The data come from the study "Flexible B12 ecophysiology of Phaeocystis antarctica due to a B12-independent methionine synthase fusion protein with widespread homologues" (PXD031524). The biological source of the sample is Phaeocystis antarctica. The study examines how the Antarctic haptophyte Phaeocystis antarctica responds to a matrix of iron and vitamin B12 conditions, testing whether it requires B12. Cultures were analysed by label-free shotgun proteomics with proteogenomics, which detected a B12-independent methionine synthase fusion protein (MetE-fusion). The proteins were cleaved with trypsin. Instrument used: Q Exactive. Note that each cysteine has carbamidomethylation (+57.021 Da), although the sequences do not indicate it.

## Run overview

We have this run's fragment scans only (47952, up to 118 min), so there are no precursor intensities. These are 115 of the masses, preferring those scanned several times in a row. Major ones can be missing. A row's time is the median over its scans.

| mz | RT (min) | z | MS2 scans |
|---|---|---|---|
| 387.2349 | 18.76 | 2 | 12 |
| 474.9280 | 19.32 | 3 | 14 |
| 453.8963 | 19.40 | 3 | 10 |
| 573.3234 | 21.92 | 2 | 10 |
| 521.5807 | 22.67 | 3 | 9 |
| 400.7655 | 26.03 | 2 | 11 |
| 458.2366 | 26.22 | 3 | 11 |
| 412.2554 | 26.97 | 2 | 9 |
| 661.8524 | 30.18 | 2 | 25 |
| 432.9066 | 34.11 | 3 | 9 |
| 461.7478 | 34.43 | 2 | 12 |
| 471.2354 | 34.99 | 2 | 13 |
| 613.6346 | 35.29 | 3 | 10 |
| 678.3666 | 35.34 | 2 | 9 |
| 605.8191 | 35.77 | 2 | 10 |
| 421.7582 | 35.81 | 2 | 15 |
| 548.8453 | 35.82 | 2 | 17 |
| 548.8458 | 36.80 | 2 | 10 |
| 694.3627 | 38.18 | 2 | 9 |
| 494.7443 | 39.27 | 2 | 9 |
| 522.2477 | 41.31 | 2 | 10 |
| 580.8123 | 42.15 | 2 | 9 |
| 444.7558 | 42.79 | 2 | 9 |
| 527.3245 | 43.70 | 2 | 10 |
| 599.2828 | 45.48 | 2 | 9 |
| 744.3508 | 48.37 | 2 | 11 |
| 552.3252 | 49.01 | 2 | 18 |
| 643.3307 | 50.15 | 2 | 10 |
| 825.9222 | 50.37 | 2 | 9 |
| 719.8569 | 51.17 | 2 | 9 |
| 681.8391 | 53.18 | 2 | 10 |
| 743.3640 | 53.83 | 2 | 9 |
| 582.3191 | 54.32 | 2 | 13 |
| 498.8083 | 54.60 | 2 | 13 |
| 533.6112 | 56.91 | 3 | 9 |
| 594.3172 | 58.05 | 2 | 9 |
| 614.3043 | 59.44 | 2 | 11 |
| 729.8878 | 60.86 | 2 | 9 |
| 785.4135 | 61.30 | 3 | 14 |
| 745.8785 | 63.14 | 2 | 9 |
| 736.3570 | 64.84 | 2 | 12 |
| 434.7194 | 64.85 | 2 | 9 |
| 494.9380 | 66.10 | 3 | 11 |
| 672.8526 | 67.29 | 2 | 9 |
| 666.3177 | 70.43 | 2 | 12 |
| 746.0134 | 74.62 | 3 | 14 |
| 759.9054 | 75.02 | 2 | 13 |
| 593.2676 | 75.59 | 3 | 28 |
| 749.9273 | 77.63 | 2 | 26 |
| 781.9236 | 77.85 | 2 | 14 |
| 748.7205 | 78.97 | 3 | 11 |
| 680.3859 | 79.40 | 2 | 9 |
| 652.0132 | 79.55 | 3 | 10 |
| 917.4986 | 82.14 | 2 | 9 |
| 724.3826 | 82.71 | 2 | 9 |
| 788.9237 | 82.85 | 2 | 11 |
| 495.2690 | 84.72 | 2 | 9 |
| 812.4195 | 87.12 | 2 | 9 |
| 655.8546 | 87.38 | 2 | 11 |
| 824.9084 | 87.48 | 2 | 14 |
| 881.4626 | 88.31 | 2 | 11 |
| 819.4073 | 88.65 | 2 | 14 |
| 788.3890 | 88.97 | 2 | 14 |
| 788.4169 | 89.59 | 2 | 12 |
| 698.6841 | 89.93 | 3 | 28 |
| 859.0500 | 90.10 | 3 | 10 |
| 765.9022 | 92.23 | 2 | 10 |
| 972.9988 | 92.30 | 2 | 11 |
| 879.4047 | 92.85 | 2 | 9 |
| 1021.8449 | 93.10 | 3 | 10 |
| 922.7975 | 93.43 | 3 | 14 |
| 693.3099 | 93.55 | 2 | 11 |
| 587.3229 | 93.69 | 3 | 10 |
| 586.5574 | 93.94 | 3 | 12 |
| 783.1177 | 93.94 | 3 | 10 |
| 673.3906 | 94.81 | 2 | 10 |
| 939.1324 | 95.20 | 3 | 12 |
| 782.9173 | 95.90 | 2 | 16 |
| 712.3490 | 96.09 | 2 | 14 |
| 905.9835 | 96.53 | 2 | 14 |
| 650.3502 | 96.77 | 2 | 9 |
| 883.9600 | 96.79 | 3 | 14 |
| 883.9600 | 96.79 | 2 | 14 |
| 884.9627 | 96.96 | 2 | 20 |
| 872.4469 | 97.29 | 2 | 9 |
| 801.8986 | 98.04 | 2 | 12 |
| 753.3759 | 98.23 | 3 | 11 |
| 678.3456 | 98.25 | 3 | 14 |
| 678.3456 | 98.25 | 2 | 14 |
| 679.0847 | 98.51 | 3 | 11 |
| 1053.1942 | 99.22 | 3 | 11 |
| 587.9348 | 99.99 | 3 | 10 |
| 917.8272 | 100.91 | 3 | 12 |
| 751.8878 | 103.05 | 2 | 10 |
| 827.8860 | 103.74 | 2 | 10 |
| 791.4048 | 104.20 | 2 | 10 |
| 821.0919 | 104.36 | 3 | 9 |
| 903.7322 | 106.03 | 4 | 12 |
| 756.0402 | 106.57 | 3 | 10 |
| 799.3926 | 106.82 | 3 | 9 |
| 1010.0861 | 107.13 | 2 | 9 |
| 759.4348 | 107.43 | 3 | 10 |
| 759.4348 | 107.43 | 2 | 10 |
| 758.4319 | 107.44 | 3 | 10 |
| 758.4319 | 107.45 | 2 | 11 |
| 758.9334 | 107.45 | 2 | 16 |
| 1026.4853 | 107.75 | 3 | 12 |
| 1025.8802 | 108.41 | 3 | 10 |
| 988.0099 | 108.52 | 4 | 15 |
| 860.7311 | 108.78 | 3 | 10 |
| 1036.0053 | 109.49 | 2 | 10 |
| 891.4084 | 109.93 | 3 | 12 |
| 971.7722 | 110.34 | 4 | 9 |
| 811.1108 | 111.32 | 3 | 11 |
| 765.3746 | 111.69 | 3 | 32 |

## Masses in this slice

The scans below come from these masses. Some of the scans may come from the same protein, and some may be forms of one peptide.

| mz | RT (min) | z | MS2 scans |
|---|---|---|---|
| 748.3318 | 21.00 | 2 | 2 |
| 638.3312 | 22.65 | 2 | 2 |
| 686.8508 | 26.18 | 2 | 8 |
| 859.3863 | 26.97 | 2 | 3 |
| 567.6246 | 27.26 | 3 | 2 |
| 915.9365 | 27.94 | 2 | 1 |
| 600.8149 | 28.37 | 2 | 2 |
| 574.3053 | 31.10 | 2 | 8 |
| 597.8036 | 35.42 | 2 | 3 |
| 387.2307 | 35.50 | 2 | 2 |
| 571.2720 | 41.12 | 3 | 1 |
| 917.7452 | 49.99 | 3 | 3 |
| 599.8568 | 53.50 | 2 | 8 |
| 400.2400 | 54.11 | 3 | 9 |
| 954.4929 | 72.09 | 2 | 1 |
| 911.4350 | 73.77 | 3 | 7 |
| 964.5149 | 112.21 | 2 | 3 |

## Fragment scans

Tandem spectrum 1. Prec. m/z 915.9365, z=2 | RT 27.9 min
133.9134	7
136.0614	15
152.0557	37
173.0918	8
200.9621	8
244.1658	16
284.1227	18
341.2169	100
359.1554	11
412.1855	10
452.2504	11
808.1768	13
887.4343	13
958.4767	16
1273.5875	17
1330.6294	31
ID: ATEQAGDLSASTTEQPPK
Reliability: 0.90
From: Uncharacterized protein (PANT1444_LOCUS20355, A0A7S0I458)
Peaks accounted for: 173.0918 is b2, 244.1658 is y2, 284.1227 is b3-H2O, 341.2169 is y3, 359.1554 is internal TEQ, 412.1855 is b4-H2O, 452.2504 is y4-NH3, 887.4343 is y8, 958.4767 is y9, 1330.6294 is y13

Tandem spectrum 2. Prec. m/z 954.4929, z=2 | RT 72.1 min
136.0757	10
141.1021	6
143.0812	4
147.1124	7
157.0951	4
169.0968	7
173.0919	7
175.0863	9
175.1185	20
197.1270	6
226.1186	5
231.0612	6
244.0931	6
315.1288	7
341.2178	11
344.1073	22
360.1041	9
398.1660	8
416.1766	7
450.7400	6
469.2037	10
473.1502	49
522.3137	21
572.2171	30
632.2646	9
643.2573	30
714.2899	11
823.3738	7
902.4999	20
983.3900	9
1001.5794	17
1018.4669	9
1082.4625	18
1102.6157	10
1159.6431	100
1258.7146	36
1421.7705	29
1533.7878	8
ID: TAAGDAYVGTVNSLQTIAR
Reliability: 0.99
From: Mitochondrial carrier protein (PANT1444_LOCUS21626, A0A7S0I611)
Peaks accounted for: 136.0757 is Imm-Y, 143.0812 is internal AA, 157.0951 is internal VG, 173.0919 is b2, 175.1185 is y1, 226.1186 is b3-H2O, 244.0931 is internal AGD, 315.1288 is internal AAGD, 398.1660 is b5-H2O, 416.1766 is b5, 469.2037 is b6-H2O, 632.2646 is b7-H2O, 902.4999 is y8, 1001.5794 is y9, 1102.6157 is y10, 1159.6431 is y11, 1258.7146 is y12, 1421.7705 is y13

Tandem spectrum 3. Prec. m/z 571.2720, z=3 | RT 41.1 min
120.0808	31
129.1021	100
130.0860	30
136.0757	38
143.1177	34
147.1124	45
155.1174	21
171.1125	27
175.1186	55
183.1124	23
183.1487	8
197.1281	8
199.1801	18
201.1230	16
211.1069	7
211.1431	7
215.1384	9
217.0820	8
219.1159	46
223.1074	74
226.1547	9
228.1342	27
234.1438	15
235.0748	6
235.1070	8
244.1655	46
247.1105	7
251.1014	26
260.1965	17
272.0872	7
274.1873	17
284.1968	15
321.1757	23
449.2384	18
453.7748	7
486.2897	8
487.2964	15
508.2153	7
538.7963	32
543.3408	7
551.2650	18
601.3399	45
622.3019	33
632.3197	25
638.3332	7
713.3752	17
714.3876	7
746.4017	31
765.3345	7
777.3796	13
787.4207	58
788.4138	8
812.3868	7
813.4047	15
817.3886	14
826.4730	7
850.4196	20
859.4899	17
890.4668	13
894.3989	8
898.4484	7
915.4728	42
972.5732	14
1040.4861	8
ID: M[Oxidation]SSDSPLKDIATESSK
Reliability: 0.90
From: VWFA domain-containing protein (PANT1444_LOCUS2404, A0A7S0HAY4)
Peaks accounted for: 129.1021 is y1-H2O, 130.0860 is y1-NH3, 147.1124 is y1, 234.1438 is y2, 235.0748 is b2, 321.1757 is y3, 551.2650 is y5, 622.3019 is y6, 850.4196 is y8

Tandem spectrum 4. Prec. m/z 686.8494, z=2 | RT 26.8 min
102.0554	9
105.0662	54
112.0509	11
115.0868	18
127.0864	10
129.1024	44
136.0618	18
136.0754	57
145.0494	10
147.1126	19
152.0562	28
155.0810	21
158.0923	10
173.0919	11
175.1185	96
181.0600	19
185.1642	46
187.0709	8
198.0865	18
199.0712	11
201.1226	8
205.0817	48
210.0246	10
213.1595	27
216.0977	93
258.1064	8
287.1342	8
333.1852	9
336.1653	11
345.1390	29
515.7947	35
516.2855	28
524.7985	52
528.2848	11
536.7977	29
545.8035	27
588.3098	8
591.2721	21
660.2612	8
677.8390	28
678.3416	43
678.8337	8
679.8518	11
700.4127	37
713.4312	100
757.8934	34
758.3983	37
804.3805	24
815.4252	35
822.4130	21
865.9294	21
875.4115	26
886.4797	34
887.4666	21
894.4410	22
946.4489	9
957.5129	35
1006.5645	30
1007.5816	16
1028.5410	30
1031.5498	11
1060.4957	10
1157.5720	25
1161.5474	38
ID: SQEAAADANVAAVR
Reliability: 0.90
From: Uncharacterized protein (PANT1444_LOCUS281, A0A7S0HB00)
Peaks accounted for: 102.0554 is Imm-E, 158.0923 is y1-NH3, 175.1185 is y1, 198.0865 is b2-H2O, 199.0712 is b2-NH3, 216.0977 is b2, 258.1064 is internal AAD, 345.1390 is b3, 677.8390 is precursor-H2O++, 678.3416 is precursor-NH3++, 700.4127 is y7, 815.4252 is y8, 886.4797 is y9, 957.5129 is y10, 1028.5410 is y11, 1157.5720 is y12

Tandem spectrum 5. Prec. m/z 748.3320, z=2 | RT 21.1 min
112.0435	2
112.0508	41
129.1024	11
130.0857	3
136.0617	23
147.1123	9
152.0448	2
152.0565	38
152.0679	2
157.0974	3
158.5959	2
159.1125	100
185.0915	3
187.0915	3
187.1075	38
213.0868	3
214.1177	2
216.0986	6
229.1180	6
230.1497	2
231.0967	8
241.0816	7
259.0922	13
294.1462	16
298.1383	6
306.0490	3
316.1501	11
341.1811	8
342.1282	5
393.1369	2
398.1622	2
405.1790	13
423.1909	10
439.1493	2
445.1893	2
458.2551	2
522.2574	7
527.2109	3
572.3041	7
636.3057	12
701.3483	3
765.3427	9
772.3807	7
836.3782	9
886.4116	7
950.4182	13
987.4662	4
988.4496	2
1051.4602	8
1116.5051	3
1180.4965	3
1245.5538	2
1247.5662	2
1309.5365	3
ID: SVEETNAENVEM[Oxidation]K
Reliability: 0.99
From: Ammonium transporter (PANT1444_LOCUS16643, A0A7S0F352)
Peaks accounted for: 129.1024 is y1-H2O, 130.0857 is y1-NH3, 147.1123 is y1, 159.1125 is a2, 187.1075 is b2, 213.0868 is internal ET-H2O, 214.1177 is internal NV, 216.0986 is internal TN, 229.1180 is internal VE, 230.1497 is y2-CH4SO, 231.0967 is internal ET, 241.0816 is internal EE-H2O, 259.0922 is internal EE, 294.1462 is y2, 298.1383 is b3-H2O, 316.1501 is b3, 405.1790 is y3-H2O, 423.1909 is y3, 445.1893 is b4, 522.2574 is y4, 572.3041 is y5-CH4SO, 636.3057 is y5, 701.3483 is y6-CH4SO, 765.3427 is y6, 772.3807 is y7-CH4SO, 836.3782 is y7, 950.4182 is y8, 987.4662 is y9-CH4SO, 1051.4602 is y9, 1116.5051 is y10-CH4SO, 1180.4965 is y10, 1245.5538 is y11-CH4SO, 1309.5365 is y11

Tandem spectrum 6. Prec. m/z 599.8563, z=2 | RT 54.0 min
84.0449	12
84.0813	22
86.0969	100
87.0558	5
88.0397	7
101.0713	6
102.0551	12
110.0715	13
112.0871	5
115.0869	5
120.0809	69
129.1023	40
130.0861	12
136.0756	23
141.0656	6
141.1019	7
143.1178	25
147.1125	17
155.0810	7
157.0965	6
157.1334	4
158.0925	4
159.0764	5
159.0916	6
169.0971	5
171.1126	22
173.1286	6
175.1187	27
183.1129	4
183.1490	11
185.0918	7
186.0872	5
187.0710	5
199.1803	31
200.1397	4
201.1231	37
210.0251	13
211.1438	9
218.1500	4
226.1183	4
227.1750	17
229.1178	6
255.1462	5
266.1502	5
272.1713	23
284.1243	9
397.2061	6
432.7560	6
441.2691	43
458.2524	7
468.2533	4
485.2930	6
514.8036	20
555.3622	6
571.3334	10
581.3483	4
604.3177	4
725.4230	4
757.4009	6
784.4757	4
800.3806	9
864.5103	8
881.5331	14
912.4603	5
ID: AVFPSVIGRPR
Reliability: 0.99
From: Actin (PANT1444_LOCUS18605, A0A6T7U5C1)
Peaks accounted for: 86.0969 is Imm-L/I, 112.0871 is Imm-R-NH3, 120.0809 is Imm-F, 143.1178 is a2, 157.0965 is internal PS-CO, 158.0925 is y1-NH3, 171.1126 is b2, 175.1187 is y1, 185.0918 is internal PS, 255.1462 is y2-NH3, 272.1713 is y2, 432.7560 is y8-NH3++, 441.2691 is y8++, 485.2930 is y4, 514.8036 is y9++, 581.3483 is y5-NH3, 784.4757 is y7, 864.5103 is y8-NH3, 881.5331 is y8

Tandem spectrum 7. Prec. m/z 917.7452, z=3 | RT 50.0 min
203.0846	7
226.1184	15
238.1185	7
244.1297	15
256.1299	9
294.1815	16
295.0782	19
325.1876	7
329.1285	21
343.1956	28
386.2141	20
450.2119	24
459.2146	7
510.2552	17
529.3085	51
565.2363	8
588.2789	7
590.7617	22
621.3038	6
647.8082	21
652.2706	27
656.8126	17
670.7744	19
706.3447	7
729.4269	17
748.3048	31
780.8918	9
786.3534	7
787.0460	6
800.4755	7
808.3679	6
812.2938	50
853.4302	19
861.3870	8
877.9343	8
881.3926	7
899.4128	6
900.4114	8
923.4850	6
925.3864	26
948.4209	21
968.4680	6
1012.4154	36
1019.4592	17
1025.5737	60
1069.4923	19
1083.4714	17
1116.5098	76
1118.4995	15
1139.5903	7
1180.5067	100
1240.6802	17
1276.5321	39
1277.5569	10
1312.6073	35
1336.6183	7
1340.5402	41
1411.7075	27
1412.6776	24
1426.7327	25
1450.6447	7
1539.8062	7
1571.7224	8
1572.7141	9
ID: no confident match

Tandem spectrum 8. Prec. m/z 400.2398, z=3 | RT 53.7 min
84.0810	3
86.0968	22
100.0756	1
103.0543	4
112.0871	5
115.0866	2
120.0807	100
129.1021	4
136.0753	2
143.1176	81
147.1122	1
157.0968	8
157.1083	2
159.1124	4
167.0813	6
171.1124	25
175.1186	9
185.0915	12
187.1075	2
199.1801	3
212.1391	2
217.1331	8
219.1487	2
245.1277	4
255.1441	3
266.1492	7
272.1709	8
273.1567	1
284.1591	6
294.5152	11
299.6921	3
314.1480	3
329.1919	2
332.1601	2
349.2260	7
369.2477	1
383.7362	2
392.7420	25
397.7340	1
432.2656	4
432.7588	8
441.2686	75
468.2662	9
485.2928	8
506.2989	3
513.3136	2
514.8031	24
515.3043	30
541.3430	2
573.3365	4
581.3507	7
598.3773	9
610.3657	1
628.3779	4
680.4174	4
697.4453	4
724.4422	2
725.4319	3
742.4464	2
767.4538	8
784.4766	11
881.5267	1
Same neutral mass as scan 6, in a different charge state and at about the same time. Recurring here: that scan's b2, y1, y2, y4, y7, y8, y8++ and y9++.
ID: AVFPSVIGRPR
Reliability: 0.99
From: Actin (PANT1444_LOCUS18605, A0A6T7U5C1)
Peaks accounted for: 86.0968 is Imm-L/I, 112.0871 is Imm-R-NH3, 120.0807 is Imm-F, 143.1176 is a2, 157.0968 is internal PS-CO, 157.1083 is y1-H2O, 159.1124 is internal SV-CO, 167.0813 is internal PS-H2O, 171.1124 is b2, 175.1186 is y1, 185.0915 is internal PS, 187.1075 is internal SV, 217.1331 is internal FP-CO, 245.1277 is internal FP, 255.1441 is y2-NH3, 266.1492 is internal PSV-H2O, 272.1709 is y2, 284.1591 is internal PSV, 294.5152 is y8+++, 299.6921 is y5++, 314.1480 is internal FPS-H2O, 332.1601 is internal FPS, 349.2260 is y6++, 383.7362 is y7-H2O++, 392.7420 is y7++, 432.2656 is y8-H2O++, 432.7588 is y8-NH3++, 441.2686 is y8++, 468.2662 is y4-NH3, 485.2928 is y4, 514.8031 is y9++, 515.3043 is y9++ M+1, 581.3507 is y5-NH3, 598.3773 is y5, 610.3657 is internal PSVIGR, 680.4174 is y6-NH3, 697.4453 is y6, 767.4538 is y7-NH3, 784.4766 is y7, 881.5267 is y8

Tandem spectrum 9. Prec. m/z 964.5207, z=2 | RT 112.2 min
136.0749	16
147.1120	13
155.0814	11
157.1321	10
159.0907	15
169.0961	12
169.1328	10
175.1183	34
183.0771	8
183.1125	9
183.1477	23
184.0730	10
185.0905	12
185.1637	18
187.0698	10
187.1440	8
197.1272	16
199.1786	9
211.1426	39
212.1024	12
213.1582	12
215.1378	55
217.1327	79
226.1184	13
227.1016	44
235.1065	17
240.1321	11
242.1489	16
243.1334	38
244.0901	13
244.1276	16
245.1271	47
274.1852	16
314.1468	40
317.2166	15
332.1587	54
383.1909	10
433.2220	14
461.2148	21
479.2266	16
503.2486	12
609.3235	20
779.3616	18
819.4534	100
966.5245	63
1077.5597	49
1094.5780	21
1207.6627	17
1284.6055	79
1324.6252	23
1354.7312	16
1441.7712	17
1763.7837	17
ID: EIPFSFIQFPIYEGLK
Reliability: 0.90
From: Mitochondrial carrier protein (PANT1444_LOCUS21626, A0A7S0I611)
Peaks accounted for: 136.0749 is Imm-Y, 147.1120 is y1, 215.1378 is a2, 243.1334 is b2, 314.1468 is internal PFS-H2O, 317.2166 is y3, 332.1587 is internal PFS, 479.2266 is internal PFSF, 503.2486 is internal PIYE, 609.3235 is y5, 819.4534 is y7, 966.5245 is y8, 1077.5597 is y9-NH3, 1094.5780 is y9, 1207.6627 is y10, 1354.7312 is y11, 1441.7712 is y12

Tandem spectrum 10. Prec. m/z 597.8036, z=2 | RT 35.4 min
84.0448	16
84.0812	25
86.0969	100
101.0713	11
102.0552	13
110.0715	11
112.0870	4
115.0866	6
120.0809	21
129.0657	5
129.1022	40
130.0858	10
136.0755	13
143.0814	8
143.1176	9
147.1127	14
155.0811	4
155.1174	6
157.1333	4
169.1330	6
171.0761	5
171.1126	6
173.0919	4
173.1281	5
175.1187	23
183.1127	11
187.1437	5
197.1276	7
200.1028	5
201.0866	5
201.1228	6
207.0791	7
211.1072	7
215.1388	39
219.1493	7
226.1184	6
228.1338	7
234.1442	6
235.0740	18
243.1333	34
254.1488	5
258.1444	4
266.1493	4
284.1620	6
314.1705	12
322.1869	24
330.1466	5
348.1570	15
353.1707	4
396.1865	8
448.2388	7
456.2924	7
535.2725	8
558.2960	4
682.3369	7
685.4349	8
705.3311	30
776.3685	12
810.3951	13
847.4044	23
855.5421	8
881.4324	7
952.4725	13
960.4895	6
ID: LEAAGAFSTAEK
Reliability: 0.99
From: Ribophorin-2 (PANT1444_LOCUS10007, A0A7S0HKP1)
Peaks accounted for: 84.0448 is Imm-E-H2O, 84.0812 is Imm-K-NH3, 86.0969 is Imm-L/I, 102.0552 is Imm-E, 120.0809 is Imm-F, 129.1022 is y1-H2O, 130.0858 is y1-NH3, 147.1127 is y1, 200.1028 is internal AAG, 215.1388 is a2, 243.1333 is b2, 258.1444 is y2-H2O, 314.1705 is b3, 448.2388 is y4, 535.2725 is y5, 682.3369 is y6, 810.3951 is y8, 881.4324 is y9, 952.4725 is y10

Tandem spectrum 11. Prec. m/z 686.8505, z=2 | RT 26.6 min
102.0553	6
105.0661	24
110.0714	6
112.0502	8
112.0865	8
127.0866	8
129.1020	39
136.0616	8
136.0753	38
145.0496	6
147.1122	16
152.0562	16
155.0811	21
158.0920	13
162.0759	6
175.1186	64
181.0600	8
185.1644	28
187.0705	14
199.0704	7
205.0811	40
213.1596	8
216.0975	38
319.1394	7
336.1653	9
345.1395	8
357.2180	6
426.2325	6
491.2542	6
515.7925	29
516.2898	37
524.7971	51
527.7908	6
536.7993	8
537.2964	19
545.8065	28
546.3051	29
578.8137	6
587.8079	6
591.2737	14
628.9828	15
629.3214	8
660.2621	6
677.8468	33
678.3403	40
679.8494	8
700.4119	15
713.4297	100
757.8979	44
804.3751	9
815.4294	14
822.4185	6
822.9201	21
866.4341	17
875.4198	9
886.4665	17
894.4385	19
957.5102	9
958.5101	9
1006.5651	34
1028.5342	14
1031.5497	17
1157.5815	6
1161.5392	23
The same precursor as scan 4 and at about the same time. Recurring here: that scan's b3, y1, y7, y8, y9, y10, y11 and y12.
ID: SQEAAADANVAAVR
Reliability: 0.90
From: Uncharacterized protein (PANT1444_LOCUS281, A0A7S0HB00)
Peaks accounted for: 102.0553 is Imm-E, 112.0865 is Imm-R-NH3, 158.0920 is y1-NH3, 175.1186 is y1, 199.0704 is b2-NH3, 216.0975 is b2, 345.1395 is b3, 677.8468 is precursor-H2O++, 678.3403 is precursor-NH3++, 700.4119 is y7, 815.4294 is y8, 886.4665 is y9, 957.5102 is y10, 958.5101 is y10 M+1, 1028.5342 is y11, 1157.5815 is y12

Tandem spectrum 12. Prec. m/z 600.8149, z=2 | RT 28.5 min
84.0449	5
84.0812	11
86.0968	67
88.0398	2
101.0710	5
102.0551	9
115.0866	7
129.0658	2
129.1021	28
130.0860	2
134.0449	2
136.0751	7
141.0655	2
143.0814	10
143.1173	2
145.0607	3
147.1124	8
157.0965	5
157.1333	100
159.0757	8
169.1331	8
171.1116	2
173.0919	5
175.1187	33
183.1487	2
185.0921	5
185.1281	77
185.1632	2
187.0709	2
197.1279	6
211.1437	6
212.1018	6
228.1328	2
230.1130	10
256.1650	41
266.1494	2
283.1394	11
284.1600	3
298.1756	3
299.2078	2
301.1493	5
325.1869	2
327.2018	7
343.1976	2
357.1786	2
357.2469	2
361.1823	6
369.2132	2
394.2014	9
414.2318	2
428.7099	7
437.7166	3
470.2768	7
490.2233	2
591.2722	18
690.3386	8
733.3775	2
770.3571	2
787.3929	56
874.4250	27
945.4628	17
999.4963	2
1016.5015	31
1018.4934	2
ID: AIAASPVTEADR
Reliability: 0.99
From: Histidinol-phosphatase (PANT1444_LOCUS5905, A0A7S0E9V4)
Peaks accounted for: 84.0449 is Imm-E-H2O, 86.0968 is Imm-L/I, 88.0398 is Imm-D, 102.0551 is Imm-E, 115.0866 is internal AA-CO, 141.0655 is internal AS-H2O, 143.0814 is internal AA, 157.0965 is internal SP-CO, 157.1333 is a2, 159.0757 is internal AS, 169.1331 is internal PV-CO, 175.1187 is y1, 185.0921 is internal SP, 185.1281 is b2, 187.0709 is internal AD, 197.1279 is internal PV, 212.1018 is internal AAS-H2O, 230.1130 is internal AAS, 256.1650 is b3, 266.1494 is internal SPV-H2O, 284.1600 is internal SPV, 298.1756 is internal PVT, 299.2078 is a4, 327.2018 is b4, 343.1976 is internal IAAS, 361.1823 is y3, 394.2014 is y7++, 414.2318 is b5, 428.7099 is y8-H2O++, 437.7166 is y8++, 490.2233 is y4, 591.2722 is y5, 690.3386 is y6, 787.3929 is y7, 874.4250 is y8, 945.4628 is y9, 1016.5015 is y10

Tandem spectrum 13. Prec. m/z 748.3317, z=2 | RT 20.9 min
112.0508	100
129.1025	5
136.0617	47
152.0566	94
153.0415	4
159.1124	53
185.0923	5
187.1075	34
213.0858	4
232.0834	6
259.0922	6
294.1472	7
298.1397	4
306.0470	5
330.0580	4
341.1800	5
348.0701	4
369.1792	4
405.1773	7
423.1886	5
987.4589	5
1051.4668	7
The same precursor as scan 5 and at about the same time. Shared peaks include scan 5's b2, y2, y3 and y9.
ID: SVEETNAENVEM[Oxidation]K
Reliability: 0.90
From: Ammonium transporter (PANT1444_LOCUS16643, A0A7S0F352)
Peaks accounted for: 129.1025 is y1-H2O, 159.1124 is a2, 187.1075 is b2, 294.1472 is y2, 298.1397 is b3-H2O, 405.1773 is y3-H2O, 423.1886 is y3, 1051.4668 is y9

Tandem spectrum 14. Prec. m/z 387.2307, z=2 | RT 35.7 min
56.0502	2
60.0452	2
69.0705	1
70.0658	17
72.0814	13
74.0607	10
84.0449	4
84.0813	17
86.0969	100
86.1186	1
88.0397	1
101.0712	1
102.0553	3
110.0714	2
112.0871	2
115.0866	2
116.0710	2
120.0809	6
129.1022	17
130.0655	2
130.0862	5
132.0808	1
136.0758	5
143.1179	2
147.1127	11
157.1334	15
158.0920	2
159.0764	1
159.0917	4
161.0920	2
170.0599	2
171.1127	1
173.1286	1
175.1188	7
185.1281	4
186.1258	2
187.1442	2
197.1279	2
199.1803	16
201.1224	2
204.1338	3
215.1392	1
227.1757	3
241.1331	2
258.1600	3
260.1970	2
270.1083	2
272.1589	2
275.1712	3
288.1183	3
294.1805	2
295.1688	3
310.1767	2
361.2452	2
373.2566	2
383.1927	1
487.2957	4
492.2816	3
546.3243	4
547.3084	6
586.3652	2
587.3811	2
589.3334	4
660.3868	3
ID: WVGVVGR via the M+1 peak
Reliability: 0.40
Alternatives: ALPPTFK 0.05
More than one sequence is compatible with the scan.
From: Histidinol-phosphatase (PANT1444_LOCUS5905, A0A7S0E9V4), if the peptide is right
Fragments explained for the leading candidate: 72.0814 is Imm-V, 112.0871 is Imm-R-NH3, 158.0920 is y1-NH3, 159.0917 is Imm-W, 175.1188 is y1, 258.1600 is a2, 487.2957 is y5, 586.3652 is y6

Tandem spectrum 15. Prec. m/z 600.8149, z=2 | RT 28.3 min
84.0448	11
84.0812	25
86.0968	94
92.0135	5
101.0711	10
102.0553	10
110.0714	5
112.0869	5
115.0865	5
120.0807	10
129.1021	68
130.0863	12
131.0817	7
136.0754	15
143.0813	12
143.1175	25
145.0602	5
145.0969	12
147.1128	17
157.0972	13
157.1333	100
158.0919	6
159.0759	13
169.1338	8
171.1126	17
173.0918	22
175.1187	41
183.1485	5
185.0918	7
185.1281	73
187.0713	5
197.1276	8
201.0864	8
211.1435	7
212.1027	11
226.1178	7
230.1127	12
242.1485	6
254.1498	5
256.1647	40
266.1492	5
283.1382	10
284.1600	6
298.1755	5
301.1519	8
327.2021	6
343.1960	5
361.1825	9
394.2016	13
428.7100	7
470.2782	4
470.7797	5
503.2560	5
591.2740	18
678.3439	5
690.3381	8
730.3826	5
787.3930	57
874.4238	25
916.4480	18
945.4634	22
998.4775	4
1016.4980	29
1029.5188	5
The same precursor as scan 12 and at about the same time. Recurring here: that scan's y3, y5, y6, y7, y7++, y8, y9 and y10.
ID: AIAASPVTEADR
Reliability: 0.99
From: Histidinol-phosphatase (PANT1444_LOCUS5905, A0A7S0E9V4)
Peaks accounted for: 84.0448 is Imm-E-H2O, 86.0968 is Imm-L/I, 102.0553 is Imm-E, 112.0869 is Imm-R-NH3, 115.0865 is internal AA-CO, 131.0817 is internal AS-CO, 143.0813 is internal AA, 157.0972 is internal SP-CO, 157.1333 is a2, 158.0919 is y1-NH3, 159.0759 is internal AS, 169.1338 is internal PV-CO, 173.0918 is internal EA-CO, 175.1187 is y1, 185.0918 is internal SP, 185.1281 is b2, 187.0713 is internal AD, 197.1276 is internal PV, 201.0864 is internal EA, 212.1027 is internal AAS-H2O, 230.1127 is internal AAS, 256.1647 is b3, 266.1492 is internal SPV-H2O, 284.1600 is internal SPV, 298.1755 is internal PVT, 327.2021 is b4, 343.1960 is internal IAAS, 361.1825 is y3, 394.2016 is y7++, 428.7100 is y8-H2O++, 591.2740 is y5, 690.3381 is y6, 787.3930 is y7, 874.4238 is y8, 945.4634 is y9, 1016.4980 is y10

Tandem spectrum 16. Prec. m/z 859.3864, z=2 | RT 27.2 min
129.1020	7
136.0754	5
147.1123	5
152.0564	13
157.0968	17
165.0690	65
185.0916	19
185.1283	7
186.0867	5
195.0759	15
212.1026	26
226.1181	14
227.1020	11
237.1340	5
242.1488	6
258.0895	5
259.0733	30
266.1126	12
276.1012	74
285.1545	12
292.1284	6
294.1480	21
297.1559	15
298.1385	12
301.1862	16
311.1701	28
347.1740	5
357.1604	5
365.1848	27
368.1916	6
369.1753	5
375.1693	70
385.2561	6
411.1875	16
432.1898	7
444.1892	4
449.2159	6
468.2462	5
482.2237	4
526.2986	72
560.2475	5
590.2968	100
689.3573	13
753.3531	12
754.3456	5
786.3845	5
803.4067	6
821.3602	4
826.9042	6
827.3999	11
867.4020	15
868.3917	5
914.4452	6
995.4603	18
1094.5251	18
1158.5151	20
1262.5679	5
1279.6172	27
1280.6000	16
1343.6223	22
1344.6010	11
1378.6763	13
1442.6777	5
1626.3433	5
ID: M[Oxidation]QVGQYQNYPQAM[Oxidation]K
Reliability: 0.99
From: Mitochondrial carrier protein (PANT1444_LOCUS21626, A0A7S0I611)
Peaks accounted for: 129.1020 is y1-H2O, 136.0754 is Imm-Y, 147.1123 is y1, 157.0968 is internal VG, 186.0867 is internal GQ, 212.1026 is b2-CH4SO, 226.1181 is internal PQ, 258.0895 is b2-H2O, 259.0733 is b2-NH3, 276.1012 is b2, 285.1545 is internal QVG, 292.1284 is internal QY, 294.1480 is y2, 297.1559 is internal PQA, 301.1862 is y3-CH4SO, 311.1701 is b3-CH4SO, 347.1740 is a3, 357.1604 is b3-H2O, 365.1848 is y3, 368.1916 is b4-CH4SO, 375.1693 is b3, 432.1898 is b4, 444.1892 is internal PQAM[Oxidation], 526.2986 is y5-CH4SO, 560.2475 is b5, 590.2968 is y5, 689.3573 is y6-CH4SO, 753.3531 is y6, 803.4067 is y7-CH4SO, 867.4020 is y7, 995.4603 is y8, 1094.5251 is y9-CH4SO, 1158.5151 is y9, 1378.6763 is y12-CH4SO, 1442.6777 is y12

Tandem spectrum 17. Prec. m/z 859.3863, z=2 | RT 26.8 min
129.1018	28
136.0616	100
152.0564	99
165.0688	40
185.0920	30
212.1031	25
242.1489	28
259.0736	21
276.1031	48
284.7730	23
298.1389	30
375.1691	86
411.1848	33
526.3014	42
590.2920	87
The same precursor as scan 16 and at about the same time. Shared peaks include scan 16's b2, b3 and y5.
ID: M[Oxidation]QVGQYQNYPQAM[Oxidation]K
Reliability: 0.60
From: Mitochondrial carrier protein (PANT1444_LOCUS21626, A0A7S0I611), if the peptide is right
Peaks accounted for: 129.1018 is y1-H2O, 212.1031 is b2-CH4SO, 259.0736 is b2-NH3, 276.1031 is b2, 375.1691 is b3, 526.3014 is y5-CH4SO, 590.2920 is y5

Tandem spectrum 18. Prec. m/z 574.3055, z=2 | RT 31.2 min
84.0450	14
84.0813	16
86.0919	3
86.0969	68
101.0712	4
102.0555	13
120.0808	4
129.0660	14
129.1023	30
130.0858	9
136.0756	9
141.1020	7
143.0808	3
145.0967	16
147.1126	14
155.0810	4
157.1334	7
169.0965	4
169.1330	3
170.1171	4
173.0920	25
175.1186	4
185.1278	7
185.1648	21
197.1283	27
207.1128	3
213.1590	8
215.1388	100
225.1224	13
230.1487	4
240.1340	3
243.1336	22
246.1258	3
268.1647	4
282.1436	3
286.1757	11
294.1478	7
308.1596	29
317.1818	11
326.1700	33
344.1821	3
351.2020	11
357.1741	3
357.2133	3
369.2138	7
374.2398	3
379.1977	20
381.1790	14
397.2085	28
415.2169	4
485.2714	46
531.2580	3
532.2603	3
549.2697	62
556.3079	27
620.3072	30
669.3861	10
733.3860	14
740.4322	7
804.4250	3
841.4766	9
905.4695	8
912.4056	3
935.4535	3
ID: EITALAPASM[Oxidation]K
Reliability: 0.99
From: Actin (PANT1444_LOCUS18605, A0A6T7U5C1)
Peaks accounted for: 84.0450 is Imm-E-H2O, 84.0813 is Imm-K-NH3, 86.0969 is Imm-L/I, 102.0555 is a1, 129.1023 is y1-H2O, 130.0858 is y1-NH3, 141.1020 is internal AP-CO, 145.0967 is internal TA-CO, 147.1126 is y1, 155.0810 is internal TA-H2O, 157.1334 is internal AL-CO, 169.0965 is internal AP, 173.0920 is internal TA, 185.1278 is internal AL, 215.1388 is a2, 225.1224 is b2-H2O, 230.1487 is y2-CH4SO, 240.1340 is internal APA, 243.1336 is b2, 268.1647 is internal ITA-H2O, 286.1757 is internal ITA, 294.1478 is y2, 317.1818 is y3-CH4SO, 326.1700 is b3-H2O, 344.1821 is b3, 357.2133 is internal TALA, 381.1790 is y3, 397.2085 is b4-H2O, 415.2169 is b4, 485.2714 is y5-CH4SO, 531.2580 is y5-H2O, 549.2697 is y5, 556.3079 is y6-CH4SO, 620.3072 is y6, 733.3860 is y7, 740.4322 is y8-CH4SO, 804.4250 is y8, 841.4766 is y9-CH4SO, 905.4695 is y9

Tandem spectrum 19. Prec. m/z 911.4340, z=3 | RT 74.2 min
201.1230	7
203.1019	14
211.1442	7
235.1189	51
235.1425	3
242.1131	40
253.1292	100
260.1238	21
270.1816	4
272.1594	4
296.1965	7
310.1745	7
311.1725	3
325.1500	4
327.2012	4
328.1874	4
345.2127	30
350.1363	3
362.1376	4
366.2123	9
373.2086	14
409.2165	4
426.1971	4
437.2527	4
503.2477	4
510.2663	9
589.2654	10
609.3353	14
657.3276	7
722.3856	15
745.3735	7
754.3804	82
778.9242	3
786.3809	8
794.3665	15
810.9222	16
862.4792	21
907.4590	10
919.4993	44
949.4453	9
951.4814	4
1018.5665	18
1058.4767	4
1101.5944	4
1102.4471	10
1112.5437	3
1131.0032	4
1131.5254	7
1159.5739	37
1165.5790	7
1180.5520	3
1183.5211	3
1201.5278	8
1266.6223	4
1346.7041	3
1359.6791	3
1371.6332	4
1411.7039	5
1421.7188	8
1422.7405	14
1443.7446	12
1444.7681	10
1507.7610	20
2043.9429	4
ID: TTGIVM[Oxidation]DSGDGVSHTVPIYEGYALPH
Reliability: 0.90
From: Actin (PANT1444_LOCUS18605, A0A6T7U5C1)
Peaks accounted for: 203.1019 is b2, 235.1189 is y2-H2O, 242.1131 is b3-H2O, 253.1292 is y2, 260.1238 is b3, 270.1816 is internal GIV, 272.1594 is internal TGI, 345.2127 is a4, 350.1363 is internal YEG, 362.1376 is internal VM[Oxidation]D, 366.2123 is y3, 373.2086 is b4, 437.2527 is y4, 503.2477 is internal PIYE, 657.3276 is y6, 786.3809 is y7, 949.4453 is y8, 1131.0032 is y21++, 1159.5739 is y10, 1180.5520 is y22++, 1359.6791 is y12

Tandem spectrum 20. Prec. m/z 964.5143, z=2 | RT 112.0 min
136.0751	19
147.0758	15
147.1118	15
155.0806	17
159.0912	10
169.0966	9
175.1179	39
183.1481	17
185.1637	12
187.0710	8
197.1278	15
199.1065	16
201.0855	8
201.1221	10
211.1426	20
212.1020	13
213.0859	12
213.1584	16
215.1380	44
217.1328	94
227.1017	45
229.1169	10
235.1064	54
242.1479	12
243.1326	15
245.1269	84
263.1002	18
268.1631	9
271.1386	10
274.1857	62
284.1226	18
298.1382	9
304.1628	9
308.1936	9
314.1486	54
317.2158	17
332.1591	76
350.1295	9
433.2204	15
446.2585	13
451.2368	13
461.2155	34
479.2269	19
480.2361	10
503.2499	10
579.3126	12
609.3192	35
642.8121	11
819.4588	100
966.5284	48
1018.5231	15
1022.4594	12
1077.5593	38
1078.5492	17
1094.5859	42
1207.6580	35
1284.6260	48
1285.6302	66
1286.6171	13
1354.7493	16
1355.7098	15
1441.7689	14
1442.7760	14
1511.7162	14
Same precursor as scan 9 and at about the same time. Shared peaks include that scan's y3, y5, y7, y8, y9, y10, y11 and y12.
ID: EIPFSFIQFPIYEGLK
Reliability: 0.99
From: Mitochondrial carrier protein (PANT1444_LOCUS21626, A0A7S0I611)
Peaks accounted for: 136.0751 is Imm-Y, 147.1118 is y1, 215.1380 is a2, 243.1326 is b2, 314.1486 is internal PFS-H2O, 317.2158 is y3, 332.1591 is internal PFS, 446.2585 is y4, 479.2269 is internal PFSF, 503.2499 is internal PIYE, 609.3192 is y5, 819.4588 is y7, 966.5284 is y8, 1077.5593 is y9-NH3, 1094.5859 is y9, 1207.6580 is y10, 1354.7493 is y11, 1441.7689 is y12, 1442.7760 is y12 M+1

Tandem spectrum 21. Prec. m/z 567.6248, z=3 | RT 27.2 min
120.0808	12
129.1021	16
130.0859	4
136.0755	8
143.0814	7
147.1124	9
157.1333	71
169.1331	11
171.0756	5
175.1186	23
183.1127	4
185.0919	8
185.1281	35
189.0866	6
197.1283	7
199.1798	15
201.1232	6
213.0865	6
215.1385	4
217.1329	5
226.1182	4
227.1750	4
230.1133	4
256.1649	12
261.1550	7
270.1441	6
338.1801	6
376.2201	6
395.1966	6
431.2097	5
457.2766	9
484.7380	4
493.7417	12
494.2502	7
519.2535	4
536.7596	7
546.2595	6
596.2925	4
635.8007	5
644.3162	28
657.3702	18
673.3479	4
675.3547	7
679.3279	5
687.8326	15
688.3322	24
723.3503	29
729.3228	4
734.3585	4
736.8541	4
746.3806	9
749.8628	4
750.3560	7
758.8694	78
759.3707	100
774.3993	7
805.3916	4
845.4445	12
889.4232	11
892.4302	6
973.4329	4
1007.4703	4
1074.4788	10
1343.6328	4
Relative to scan 12, the neutral mass is about 500.24 Da heavier. Recurring here: that scan's b2, b3 and y1. Shifted by that mass, divided by the ion's charge: that scan's y7++ to 644.3162 (y11++ here), y8++ to 687.8326 (y12++ here).
ID: AIAASPVTEADRNTER
Reliability: 0.99
From: Histidinol-phosphatase (PANT1444_LOCUS5905, A0A7S0E9V4)
Peaks accounted for: 143.0814 is internal AA, 157.1333 is a2, 169.1331 is internal PV-CO, 175.1186 is y1, 183.1127 is internal VT-H2O, 185.0919 is internal SP, 185.1281 is b2, 197.1283 is internal PV, 201.1232 is internal VT, 230.1133 is internal AAS, 256.1649 is b3, 338.1801 is y5++, 431.2097 is y7++, 519.2535 is y4, 546.2595 is y9++, 635.8007 is y11-NH3++, 644.3162 is y11++, 675.3547 is y5, 687.8326 is y12++, 688.3322 is y12++ M+1, 723.3503 is y13++, 749.8628 is y14-H2O++, 750.3560 is y14-NH3++, 758.8694 is y14++, 759.3707 is y14++ M+1, 973.4329 is y8-NH3, 1074.4788 is y9-NH3

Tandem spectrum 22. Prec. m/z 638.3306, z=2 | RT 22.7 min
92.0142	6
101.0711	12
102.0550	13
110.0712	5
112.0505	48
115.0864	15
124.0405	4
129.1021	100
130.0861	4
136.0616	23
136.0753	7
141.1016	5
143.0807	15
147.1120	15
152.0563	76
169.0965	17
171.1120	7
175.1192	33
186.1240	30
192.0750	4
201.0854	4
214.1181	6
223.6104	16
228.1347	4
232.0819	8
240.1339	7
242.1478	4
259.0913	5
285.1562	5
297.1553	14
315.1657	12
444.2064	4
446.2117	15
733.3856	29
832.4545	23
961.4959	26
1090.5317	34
ID: no peptide assigned

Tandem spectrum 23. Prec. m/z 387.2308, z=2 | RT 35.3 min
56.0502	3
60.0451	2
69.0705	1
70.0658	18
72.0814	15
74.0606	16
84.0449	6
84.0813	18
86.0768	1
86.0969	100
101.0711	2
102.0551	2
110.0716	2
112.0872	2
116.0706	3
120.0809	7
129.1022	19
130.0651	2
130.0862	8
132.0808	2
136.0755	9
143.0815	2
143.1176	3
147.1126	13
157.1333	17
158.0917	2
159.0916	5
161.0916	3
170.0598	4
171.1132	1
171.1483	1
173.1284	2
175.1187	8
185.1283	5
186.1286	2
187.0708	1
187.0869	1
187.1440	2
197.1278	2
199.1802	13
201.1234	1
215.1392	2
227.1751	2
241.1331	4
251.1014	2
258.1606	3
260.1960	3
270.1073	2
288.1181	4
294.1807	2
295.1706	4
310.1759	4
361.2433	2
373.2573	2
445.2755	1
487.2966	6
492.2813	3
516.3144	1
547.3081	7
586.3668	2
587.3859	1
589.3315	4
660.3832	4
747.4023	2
ID: WVGVVGR via the M+1 peak
Reliability: 0.55
Alternatives: ALPPTFK 0.05
More than one sequence is compatible with the scan.
From: Histidinol-phosphatase (PANT1444_LOCUS5905, A0A7S0E9V4), if the peptide is right
Fragments explained for the leading candidate: 72.0814 is Imm-V, 112.0872 is Imm-R-NH3, 158.0917 is y1-NH3, 159.0916 is Imm-W, 175.1187 is y1, 258.1606 is a2, 487.2966 is y5, 586.3668 is y6

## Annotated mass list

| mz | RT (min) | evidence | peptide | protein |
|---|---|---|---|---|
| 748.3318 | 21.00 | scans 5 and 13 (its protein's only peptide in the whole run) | SVEETNAENVEM[Oxidation]K | Ammonium transporter (A0A7S0F352) (rests on one peptide) |
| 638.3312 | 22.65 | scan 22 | unknown | - |
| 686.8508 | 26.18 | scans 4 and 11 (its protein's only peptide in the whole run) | SQEAAADANVAAVR | Uncharacterized protein (A0A7S0HB00) (rests on one peptide) |
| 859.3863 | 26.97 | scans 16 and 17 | M[Oxidation]QVGQYQNYPQAM[Oxidation]K | Mitochondrial carrier protein (A0A7S0I611) |
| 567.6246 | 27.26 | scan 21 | AIAASPVTEADRNTER | Histidinol-phosphatase (A0A7S0E9V4) |
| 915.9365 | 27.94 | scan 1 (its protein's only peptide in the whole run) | ATEQAGDLSASTTEQPPK | Uncharacterized protein (A0A7S0I458) (rests on one peptide) |
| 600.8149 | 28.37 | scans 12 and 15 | AIAASPVTEADR | Histidinol-phosphatase (A0A7S0E9V4) |
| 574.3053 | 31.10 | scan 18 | EITALAPASM[Oxidation]K | Actin (A0A6T7U5C1) |
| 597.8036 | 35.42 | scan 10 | LEAAGAFSTAEK | Ribophorin-2 (A0A7S0HKP1) |
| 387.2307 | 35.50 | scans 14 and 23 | WVGVVGR via the M+1 peak (uncertain) | Histidinol-phosphatase (A0A7S0E9V4), if the peptide is right |
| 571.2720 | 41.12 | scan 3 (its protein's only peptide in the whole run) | M[Oxidation]SSDSPLKDIATESSK | VWFA domain-containing protein (A0A7S0HAY4) (rests on one peptide) |
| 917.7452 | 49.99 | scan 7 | unknown | - |
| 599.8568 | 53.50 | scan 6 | AVFPSVIGRPR | Actin (A0A6T7U5C1) |
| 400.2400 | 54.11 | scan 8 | AVFPSVIGRPR | Actin (A0A6T7U5C1) |
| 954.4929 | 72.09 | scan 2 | TAAGDAYVGTVNSLQTIAR | Mitochondrial carrier protein (A0A7S0I611) |
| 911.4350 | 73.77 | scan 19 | TTGIVM[Oxidation]DSGDGVSHTVPIYEGYALPH | Actin (A0A6T7U5C1) |
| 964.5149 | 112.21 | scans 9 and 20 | EIPFSFIQFPIYEGLK | Mitochondrial carrier protein (A0A7S0I611) |

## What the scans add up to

- Scans 2, 9, 16 and 20: 3 peptides of Mitochondrial carrier protein (PANT1444_LOCUS21626, A0A7S0I611). These scans cover residues 125-138, 160-175 and 222-240 of its 292 residues. Scan 17 may belong here too.
- Scans 6, 8, 18 and 19: 3 peptides of Actin (PANT1444_LOCUS18605, A0A6T7U5C1). These scans cover residues 30-40, 149-174 and 317-327 of its 333 residues.
- Scans 12, 15 and 21: 2 peptides of Histidinol-phosphatase (PANT1444_LOCUS5905, A0A7S0E9V4). These scans cover residues 20-35 of its 296 residues. Scans 14 and 23 may belong here too.